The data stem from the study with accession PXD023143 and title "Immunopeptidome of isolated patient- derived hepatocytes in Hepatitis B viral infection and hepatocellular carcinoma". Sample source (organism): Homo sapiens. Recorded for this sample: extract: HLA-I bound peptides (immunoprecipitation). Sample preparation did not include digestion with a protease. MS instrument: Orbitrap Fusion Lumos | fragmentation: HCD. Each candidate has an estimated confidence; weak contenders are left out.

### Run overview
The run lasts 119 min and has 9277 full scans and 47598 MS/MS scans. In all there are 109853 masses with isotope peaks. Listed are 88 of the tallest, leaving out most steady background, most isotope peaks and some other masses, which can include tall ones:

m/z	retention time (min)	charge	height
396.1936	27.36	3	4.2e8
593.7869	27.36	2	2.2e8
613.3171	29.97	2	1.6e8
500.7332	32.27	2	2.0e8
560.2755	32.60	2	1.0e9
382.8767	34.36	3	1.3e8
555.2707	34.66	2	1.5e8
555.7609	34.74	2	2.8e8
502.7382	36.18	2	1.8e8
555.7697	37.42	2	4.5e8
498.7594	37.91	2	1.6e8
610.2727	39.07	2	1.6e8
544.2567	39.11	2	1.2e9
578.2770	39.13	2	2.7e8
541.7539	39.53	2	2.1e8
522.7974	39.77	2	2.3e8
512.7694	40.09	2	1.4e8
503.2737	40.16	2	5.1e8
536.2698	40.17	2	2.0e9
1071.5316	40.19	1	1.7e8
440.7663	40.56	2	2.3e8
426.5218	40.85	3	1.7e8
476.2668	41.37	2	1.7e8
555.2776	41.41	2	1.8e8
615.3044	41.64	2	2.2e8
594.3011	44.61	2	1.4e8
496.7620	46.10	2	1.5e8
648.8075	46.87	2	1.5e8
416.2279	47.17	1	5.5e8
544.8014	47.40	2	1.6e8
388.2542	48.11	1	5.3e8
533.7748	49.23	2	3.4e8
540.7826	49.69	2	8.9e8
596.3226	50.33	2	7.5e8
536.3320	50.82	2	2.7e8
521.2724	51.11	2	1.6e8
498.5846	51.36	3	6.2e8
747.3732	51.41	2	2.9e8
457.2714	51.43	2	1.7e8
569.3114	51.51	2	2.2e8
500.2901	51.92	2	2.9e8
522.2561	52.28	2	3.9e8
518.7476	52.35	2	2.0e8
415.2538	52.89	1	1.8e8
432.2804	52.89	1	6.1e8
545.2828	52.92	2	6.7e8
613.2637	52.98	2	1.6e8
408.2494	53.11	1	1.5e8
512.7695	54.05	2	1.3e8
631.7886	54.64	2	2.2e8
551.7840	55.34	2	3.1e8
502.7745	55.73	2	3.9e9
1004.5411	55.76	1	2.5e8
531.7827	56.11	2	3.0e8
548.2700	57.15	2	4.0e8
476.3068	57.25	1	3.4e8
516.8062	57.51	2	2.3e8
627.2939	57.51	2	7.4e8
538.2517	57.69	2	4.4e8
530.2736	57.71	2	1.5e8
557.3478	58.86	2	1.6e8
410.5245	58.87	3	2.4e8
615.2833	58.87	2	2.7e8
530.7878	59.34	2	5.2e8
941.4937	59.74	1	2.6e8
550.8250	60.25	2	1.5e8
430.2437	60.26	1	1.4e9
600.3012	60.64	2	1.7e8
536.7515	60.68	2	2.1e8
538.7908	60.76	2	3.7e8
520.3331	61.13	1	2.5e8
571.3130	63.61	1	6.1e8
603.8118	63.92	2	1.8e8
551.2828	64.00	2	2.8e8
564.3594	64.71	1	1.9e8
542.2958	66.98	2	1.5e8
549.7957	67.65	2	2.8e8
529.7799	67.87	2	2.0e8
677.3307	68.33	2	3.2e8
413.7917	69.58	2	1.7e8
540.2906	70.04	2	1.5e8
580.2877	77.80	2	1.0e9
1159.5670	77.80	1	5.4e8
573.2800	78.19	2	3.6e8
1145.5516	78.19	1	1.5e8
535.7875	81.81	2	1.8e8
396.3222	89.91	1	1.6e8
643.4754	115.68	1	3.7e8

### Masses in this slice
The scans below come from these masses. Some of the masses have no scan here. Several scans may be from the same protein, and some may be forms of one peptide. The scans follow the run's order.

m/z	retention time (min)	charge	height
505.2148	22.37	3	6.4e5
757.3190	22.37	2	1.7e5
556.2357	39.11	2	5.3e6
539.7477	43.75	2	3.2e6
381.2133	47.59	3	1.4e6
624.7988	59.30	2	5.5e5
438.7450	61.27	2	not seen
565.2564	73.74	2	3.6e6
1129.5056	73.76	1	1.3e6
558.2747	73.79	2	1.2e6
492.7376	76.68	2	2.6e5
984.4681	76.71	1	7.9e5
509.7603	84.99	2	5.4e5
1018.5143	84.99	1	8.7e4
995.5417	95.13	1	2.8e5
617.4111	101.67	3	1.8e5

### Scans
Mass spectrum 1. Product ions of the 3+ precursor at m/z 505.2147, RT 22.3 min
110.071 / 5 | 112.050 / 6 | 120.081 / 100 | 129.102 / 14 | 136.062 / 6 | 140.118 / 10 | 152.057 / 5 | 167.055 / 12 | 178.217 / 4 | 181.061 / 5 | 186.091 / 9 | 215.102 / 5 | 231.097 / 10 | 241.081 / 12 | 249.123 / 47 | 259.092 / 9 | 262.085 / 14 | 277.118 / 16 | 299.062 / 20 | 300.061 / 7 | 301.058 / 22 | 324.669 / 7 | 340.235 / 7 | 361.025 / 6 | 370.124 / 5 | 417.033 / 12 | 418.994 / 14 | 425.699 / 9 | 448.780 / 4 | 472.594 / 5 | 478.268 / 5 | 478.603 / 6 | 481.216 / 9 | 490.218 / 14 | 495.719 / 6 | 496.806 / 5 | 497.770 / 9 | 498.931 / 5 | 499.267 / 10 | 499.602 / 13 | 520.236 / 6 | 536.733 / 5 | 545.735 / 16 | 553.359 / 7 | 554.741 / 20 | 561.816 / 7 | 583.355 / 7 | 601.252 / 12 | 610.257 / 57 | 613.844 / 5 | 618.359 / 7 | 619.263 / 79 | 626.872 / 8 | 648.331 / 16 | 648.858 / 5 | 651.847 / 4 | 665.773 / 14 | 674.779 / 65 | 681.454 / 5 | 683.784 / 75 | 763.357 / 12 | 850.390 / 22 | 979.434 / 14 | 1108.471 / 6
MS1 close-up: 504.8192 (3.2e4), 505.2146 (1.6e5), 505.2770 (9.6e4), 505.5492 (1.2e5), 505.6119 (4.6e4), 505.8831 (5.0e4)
Interpretation: FEEEESDKRESE
Conf.: 99%
Other contenders: none
Protein: Methylcrotonoyl-CoA carboxylase subunit alpha, mitochondrial (MCCC1, Q96RQ3)
Fragment matches: y4 (520.24), y5 (648.33), y5 2+ (324.67), y6 (763.36), y7 (850.39), y7 2+ (425.70), y8 (979.43), y8 2+ (490.22), y9 (1108.47), y9 2+ (554.74), y10 2+ (619.26), b2 (277.12), y8-H2O 2+ (481.22), y9-H2O 2+ (545.74), y10-H2O 2+ (610.26), a2 (249.12), internal EE-CO (231.10), internal EE-H2O (241.08), internal EE (259.09), immonium F (120.08)

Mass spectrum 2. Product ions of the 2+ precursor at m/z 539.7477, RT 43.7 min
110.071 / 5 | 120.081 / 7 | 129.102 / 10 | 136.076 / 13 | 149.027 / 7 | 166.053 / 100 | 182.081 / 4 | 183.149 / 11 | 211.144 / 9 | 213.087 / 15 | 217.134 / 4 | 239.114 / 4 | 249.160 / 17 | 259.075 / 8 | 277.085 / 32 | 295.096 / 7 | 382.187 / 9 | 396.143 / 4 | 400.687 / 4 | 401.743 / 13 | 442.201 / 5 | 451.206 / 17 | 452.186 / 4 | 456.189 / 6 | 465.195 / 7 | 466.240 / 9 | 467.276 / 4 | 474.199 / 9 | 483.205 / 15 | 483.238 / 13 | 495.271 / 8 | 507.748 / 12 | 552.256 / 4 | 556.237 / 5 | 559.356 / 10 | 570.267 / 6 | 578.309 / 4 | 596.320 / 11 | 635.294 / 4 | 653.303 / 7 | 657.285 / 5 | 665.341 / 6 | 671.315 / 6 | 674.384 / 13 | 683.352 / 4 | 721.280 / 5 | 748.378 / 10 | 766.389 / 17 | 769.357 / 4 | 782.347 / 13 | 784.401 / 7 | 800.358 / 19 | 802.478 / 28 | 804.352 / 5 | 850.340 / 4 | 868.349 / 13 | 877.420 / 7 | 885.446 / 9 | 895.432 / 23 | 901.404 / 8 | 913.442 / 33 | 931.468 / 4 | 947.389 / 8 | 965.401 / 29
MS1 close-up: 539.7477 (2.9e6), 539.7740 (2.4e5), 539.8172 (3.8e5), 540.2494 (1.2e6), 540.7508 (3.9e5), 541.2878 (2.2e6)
Interpretation: LPFHTSTEM[+15.9949]
Conf.: 99%
Other contenders: none
Protein: Short-chain dehydrogenase/reductase 3 (DHRS3, O75911)
Fragment matches: y1 (166.05), y2 (295.10), y3 (396.14), y6 (721.28), y7 (868.35), y8 (965.40), y8 2+ (483.21), b2 (211.14), b4 (495.27), b5 (596.32), b6 (683.35), b7 (784.40), b8 (913.44), y2-H2O (277.09), y6-CH4SO (657.29), y7-CH4SO (804.35), y7-H2O (850.34), y8-CH4SO (901.40), y8-H2O (947.39), y8-CH4SO 2+ (451.21), y8-H2O 2+ (474.20), b5-H2O (578.31), b6-H2O (665.34), b7-H2O (766.39), b8-H2O (895.43), a2 (183.15), a4 (467.28), a8 (885.45), prec-CH4SO 2+ (507.75), internal HT (239.11), internal PFH (382.19), internal PFHT (483.24), internal PFHTS (570.27), internal PFHTST (671.32), immonium H (110.07), immonium F (120.08)

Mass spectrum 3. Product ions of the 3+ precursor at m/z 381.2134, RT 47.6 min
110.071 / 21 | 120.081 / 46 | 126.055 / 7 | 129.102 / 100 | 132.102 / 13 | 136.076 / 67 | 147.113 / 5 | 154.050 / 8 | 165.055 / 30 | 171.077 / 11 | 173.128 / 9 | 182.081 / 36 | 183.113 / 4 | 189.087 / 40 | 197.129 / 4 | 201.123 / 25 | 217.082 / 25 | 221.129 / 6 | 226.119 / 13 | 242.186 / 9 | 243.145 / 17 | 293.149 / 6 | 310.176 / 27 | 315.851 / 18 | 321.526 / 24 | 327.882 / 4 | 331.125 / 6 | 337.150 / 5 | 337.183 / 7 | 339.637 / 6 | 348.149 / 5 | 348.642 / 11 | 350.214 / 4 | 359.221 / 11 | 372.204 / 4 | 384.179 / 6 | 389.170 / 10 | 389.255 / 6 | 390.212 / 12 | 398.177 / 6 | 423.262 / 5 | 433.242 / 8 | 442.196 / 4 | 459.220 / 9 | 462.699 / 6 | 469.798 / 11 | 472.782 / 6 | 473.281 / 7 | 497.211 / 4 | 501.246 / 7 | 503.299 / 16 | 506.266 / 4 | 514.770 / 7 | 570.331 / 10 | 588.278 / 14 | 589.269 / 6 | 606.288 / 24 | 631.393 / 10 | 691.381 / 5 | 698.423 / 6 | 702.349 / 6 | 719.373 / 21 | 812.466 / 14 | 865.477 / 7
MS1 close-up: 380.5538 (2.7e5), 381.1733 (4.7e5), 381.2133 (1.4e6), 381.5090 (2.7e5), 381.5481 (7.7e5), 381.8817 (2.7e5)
Interpretation: ISENKFLKY
Conf.: 99%
Other contenders: none
Protein: Poly(A) RNA polymerase, mitochondrial (MTPAP, Q9NVV4)
Fragment matches: y1 (182.08), y2 (310.18), y3 (423.26), y4 (570.33), y5 (698.42), y6 (812.47), y8 2+ (514.77), b2 (201.12), b6 (719.37), y2-NH3 (293.15), y8-NH3 2+ (506.27), b2-H2O (183.11), b6-NH3 (702.35), a2 (173.13), a6 (691.38), internal SEN (331.13), internal KFL (389.26), internal NKF (390.21), internal SENK (459.22), internal NKFL (503.30), immonium F (120.08), immonium Y (136.08)

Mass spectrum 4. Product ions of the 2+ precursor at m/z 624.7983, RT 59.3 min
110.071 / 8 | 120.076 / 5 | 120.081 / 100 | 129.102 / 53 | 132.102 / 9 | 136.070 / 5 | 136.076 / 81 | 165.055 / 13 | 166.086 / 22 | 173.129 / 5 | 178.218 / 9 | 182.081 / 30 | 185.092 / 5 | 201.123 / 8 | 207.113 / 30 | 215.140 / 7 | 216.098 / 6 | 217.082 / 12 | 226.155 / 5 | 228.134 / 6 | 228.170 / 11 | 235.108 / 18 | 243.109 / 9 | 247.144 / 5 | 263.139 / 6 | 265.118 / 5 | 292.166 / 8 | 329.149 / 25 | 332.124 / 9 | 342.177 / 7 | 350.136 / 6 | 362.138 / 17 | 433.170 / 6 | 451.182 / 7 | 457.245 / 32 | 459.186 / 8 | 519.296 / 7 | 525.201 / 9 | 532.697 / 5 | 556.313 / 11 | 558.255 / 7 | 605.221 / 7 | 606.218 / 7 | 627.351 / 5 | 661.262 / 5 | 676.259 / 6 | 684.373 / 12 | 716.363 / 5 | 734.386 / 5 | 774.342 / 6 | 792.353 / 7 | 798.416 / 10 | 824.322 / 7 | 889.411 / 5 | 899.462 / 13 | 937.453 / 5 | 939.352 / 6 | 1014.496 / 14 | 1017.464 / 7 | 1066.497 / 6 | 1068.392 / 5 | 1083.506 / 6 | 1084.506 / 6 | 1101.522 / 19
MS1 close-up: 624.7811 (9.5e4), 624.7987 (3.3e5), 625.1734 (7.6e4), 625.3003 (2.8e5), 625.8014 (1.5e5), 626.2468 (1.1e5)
Interpretation: FSDTNGAVKYF
Conf.: 99%
Other contenders: none
Protein: Receptor-type tyrosine-protein phosphatase beta (PTPRB, P23467)
Fragment matches: y1 (166.09), y2 (329.15), y3 (457.25), y4 (556.31), y5 (627.35), y6 (684.37), y7 (798.42), y8 (899.46), y9 (1014.50), y10 (1101.52), b2 (235.11), b3 (350.14), b4 (451.18), b8 (792.35), b10 (1083.51), b3-H2O (332.12), b4-H2O (433.17), b6-NH3 (605.22), b7-NH3 (676.26), b8-H2O (774.34), a2 (207.11), internal TN (216.10), internal DT (217.08), internal GAV (228.13), internal VK (228.17), internal NGA (243.11), internal KY (292.17), internal NGAV (342.18), immonium F (120.08), immonium Y (136.08), b10 isotope (1084.51)

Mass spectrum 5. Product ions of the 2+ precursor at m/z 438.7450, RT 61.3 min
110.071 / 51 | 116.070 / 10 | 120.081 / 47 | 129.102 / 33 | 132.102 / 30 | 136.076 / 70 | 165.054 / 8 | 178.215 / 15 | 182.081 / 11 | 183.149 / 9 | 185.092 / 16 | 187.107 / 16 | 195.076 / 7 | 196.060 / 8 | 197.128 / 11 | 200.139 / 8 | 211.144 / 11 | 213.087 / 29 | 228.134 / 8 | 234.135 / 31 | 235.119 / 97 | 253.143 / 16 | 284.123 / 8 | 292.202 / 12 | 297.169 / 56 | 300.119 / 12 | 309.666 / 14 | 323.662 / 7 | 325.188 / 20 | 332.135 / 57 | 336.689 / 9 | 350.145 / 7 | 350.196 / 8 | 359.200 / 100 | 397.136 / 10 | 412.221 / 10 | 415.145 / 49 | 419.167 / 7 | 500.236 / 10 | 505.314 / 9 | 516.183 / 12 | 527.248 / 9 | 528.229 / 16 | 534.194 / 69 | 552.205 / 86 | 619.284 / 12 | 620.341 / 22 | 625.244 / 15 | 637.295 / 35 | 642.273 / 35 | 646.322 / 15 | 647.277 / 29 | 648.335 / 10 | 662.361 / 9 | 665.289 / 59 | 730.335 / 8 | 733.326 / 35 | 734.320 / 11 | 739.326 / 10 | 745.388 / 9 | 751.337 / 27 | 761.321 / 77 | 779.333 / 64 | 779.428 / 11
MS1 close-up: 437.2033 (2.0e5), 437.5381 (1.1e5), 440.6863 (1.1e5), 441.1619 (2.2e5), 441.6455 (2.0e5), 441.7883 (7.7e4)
Interpretation: PDAKSFVL
Conf.: 90%
Other contenders: none
Protein: Galectin-1 (LGALS1, P09382)
Fragment matches: y1 (132.10), y7 (779.43), b2 (213.09), b3 (284.12), b4 (412.22), b6 (646.32), b6 2+ (323.66), b7 (745.39), b2-H2O (195.08), a2 (185.09), immonium F (120.08)

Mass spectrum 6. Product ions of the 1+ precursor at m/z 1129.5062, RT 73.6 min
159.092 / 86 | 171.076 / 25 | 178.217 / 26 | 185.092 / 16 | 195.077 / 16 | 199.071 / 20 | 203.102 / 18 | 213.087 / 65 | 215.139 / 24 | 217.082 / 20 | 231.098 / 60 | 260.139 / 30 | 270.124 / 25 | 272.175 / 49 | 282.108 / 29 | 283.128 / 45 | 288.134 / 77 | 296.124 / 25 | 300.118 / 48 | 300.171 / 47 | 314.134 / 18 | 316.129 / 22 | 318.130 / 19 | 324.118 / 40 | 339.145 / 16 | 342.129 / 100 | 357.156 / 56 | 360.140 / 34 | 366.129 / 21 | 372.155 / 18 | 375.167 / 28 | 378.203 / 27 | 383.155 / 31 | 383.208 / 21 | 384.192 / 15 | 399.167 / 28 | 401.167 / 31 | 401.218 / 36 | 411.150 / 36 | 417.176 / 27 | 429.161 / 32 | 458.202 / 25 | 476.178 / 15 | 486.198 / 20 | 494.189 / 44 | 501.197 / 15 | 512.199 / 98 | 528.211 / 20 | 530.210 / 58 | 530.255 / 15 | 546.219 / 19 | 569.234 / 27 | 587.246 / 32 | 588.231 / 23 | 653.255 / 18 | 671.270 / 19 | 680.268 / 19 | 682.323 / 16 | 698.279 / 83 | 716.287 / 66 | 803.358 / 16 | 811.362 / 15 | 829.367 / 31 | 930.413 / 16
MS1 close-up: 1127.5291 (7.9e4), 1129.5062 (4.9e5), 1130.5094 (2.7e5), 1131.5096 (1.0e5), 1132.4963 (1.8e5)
Interpretation: ETESTWLTY
Conf.: 85%
Other contenders: none
Protein: Brain and acute leukemia cytoplasmic protein (BAALC, Q8WXS3)
Fragment matches: y2 (283.13), b2 (231.10), b3 (360.14), y3-H2O (378.20), b4-H2O (429.16), b5-H2O (530.21), b6-H2O (716.29), b7-H2O (829.37), b8-H2O (930.41), a2 (203.10), internal TES-H2O (300.12), internal TES (318.13), internal STW-H2O (357.16), internal STW (375.17), internal TWL-H2O (383.21), internal TWL (401.22), immonium W (159.09)

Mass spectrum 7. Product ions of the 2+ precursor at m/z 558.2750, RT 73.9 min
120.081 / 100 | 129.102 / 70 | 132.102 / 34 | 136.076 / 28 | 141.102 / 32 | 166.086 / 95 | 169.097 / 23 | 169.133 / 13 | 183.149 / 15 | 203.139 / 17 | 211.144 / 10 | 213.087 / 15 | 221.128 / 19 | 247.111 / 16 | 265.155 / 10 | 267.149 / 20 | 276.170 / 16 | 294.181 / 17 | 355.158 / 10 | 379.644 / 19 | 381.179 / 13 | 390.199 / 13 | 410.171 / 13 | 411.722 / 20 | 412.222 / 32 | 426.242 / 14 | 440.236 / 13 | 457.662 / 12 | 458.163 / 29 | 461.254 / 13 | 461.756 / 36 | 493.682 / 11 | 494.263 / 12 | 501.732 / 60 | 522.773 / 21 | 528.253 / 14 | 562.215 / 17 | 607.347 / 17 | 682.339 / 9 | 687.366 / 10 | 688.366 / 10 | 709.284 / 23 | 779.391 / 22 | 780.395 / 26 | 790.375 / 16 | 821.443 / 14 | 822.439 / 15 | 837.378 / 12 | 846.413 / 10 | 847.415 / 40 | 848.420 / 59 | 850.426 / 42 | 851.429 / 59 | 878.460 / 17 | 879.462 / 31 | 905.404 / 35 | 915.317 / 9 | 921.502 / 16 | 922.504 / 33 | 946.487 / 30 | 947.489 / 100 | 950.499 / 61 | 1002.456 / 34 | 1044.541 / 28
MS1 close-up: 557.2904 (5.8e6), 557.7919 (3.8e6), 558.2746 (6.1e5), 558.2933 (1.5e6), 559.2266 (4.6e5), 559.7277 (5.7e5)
Interpretation: LPDGYEFKF
Conf.: 99%
Other contenders: none
Protein: Galectin-1 (LGALS1, P09382)
Fragment matches: y1 (166.09), y2 (294.18), y6 (790.38), y7 (905.40), y8 (1002.46), y8 2+ (501.73), b2 (211.14), y2-H2O (276.17), a2 (183.15), internal PDGYE (562.22), internal PDGYEF (709.28), immonium F (120.08), immonium Y (136.08)

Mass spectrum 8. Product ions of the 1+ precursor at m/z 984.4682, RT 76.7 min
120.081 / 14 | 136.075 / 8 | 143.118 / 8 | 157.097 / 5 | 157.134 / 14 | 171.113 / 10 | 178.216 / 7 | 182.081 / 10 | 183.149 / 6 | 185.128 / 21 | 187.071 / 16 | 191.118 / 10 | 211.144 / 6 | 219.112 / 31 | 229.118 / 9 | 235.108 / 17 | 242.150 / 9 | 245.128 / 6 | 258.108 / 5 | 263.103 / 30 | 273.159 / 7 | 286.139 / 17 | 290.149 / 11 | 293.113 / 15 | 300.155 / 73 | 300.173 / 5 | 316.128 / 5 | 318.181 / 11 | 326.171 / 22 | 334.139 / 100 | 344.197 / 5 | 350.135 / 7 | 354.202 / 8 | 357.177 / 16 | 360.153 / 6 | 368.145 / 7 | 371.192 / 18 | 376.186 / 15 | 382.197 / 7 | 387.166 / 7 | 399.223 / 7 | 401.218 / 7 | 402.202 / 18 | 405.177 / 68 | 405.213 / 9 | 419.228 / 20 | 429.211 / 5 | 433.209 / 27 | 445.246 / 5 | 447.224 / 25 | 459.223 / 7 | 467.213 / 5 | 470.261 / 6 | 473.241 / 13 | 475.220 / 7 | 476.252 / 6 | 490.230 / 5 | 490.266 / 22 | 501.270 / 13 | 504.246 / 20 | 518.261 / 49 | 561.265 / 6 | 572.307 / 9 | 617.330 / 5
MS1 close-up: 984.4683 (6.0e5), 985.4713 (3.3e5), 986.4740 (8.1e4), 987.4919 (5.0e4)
Interpretation: ALDFAVGEY
Conf.: 98%
Other contenders: none
Protein: Cystatin-C (CST3, P01034)
Fragment matches: y1 (182.08), y3 (368.15), y4 (467.21), b2 (185.13), b3 (300.16), b4 (447.22), b5 (518.26), b6 (617.33), y2-H2O (293.11), y3-H2O (350.14), b4-H2O (429.21), a2 (157.13), a4 (419.23), a5 (490.27), internal VGE (286.14), internal FAV (318.18), internal DFA (334.14), internal AVGE (357.18), internal LDF (376.19), internal DFAV (433.21), immonium F (120.08), immonium Y (136.08)

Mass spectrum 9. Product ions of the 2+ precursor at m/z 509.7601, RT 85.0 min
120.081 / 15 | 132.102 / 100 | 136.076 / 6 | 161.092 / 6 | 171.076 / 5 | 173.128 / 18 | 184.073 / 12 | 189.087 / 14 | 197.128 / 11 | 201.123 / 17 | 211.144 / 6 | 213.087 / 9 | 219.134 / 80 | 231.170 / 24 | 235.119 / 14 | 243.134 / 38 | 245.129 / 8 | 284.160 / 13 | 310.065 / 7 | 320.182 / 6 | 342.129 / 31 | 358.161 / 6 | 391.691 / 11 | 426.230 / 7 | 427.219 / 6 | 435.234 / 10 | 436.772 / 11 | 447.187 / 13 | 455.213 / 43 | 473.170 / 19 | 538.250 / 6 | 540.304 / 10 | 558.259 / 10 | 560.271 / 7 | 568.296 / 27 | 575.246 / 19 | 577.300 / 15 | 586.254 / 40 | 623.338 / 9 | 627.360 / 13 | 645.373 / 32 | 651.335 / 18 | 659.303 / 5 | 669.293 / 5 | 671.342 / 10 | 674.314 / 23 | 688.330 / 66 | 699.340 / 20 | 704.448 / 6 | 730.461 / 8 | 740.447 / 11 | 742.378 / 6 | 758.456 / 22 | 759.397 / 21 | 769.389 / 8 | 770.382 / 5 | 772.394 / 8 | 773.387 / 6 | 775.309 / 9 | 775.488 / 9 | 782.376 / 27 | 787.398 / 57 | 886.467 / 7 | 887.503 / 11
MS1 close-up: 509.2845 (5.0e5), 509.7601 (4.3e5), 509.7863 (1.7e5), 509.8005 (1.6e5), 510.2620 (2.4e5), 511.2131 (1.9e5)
Interpretation: MPDELLTSL
Conf.: 99%
Other contenders: none
Protein: CASP8-associated protein 2 (CASP8AP2, Q9UKL3)
Fragment matches: y1 (132.10), y2 (219.13), y3 (320.18), b4 (473.17), b5 (586.25), b6 (699.34), y2-H2O (201.12), b7-H2O (782.38), a5 (558.26), a6 (671.34), internal PDE (342.13), internal DEL (358.16), internal PDEL (455.21), internal PDELL (568.30)

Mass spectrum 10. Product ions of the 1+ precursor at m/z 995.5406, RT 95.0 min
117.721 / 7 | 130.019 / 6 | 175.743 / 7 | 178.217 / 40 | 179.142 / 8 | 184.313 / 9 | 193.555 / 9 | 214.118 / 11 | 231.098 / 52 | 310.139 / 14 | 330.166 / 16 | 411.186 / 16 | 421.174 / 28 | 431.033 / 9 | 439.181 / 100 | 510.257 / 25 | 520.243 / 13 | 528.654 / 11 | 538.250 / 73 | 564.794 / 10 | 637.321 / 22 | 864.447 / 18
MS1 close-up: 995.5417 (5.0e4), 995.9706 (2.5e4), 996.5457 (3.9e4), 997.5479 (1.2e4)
Interpretation: [-17.0265]-QPTEVVNIL
Conf.: 99%
Other contenders: none
Protein: Proline and serine-rich protein 1 (PROSER1, Q86XN7)
Fragment matches: b3 (310.14), b4 (439.18), b5 (538.25), b6 (637.32), b8 (864.45), b4-H2O (421.17), b5-H2O (520.24), a4 (411.19), a5 (510.26), internal VN (214.12), internal TE (231.10), internal TEV (330.17)

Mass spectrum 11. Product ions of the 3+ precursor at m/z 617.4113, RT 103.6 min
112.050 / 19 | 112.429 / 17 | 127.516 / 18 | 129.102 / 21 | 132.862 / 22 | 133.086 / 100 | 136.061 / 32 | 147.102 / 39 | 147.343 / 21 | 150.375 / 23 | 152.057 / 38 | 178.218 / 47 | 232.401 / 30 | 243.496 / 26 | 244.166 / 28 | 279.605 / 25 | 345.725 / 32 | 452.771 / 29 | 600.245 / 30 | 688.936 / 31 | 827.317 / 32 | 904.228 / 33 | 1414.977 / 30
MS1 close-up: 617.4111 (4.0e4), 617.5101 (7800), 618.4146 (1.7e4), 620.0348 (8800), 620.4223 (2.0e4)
Interpretation: not identified

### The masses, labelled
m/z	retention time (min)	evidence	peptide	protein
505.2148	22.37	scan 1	FEEEESDKRESE	MCCC1
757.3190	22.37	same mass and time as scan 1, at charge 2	FEEEESDKRESE	MCCC1
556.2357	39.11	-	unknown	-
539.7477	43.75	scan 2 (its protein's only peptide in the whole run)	LPFHTSTEM[+15.9949]	DHRS3 (rests on one peptide)
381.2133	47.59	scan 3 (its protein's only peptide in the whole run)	ISENKFLKY	MTPAP (rests on one peptide)
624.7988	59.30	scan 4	FSDTNGAVKYF	PTPRB
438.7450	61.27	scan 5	PDAKSFVL	LGALS1
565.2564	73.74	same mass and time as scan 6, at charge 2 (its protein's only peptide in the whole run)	ETESTWLTY	BAALC (rests on one peptide)
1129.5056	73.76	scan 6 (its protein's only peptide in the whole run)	ETESTWLTY	BAALC (rests on one peptide)
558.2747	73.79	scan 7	LPDGYEFKF	LGALS1
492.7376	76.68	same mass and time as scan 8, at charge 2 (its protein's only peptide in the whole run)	ALDFAVGEY	CST3 (rests on one peptide)
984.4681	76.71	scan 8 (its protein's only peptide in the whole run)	ALDFAVGEY	CST3 (rests on one peptide)
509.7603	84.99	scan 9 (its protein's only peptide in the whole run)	MPDELLTSL	CASP8AP2 (rests on one peptide)
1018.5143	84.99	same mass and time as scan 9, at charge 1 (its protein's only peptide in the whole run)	MPDELLTSL	CASP8AP2 (rests on one peptide)
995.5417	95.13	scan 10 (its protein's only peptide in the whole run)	[-17.0265]-QPTEVVNIL	PROSER1 (rests on one peptide)
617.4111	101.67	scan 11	unknown	-

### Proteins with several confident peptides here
- Scans 5 and 7: 2 peptides of Galectin-1 (LGALS1, P09382). These scans cover residues 26-33 and 101-109 of its 135 residues.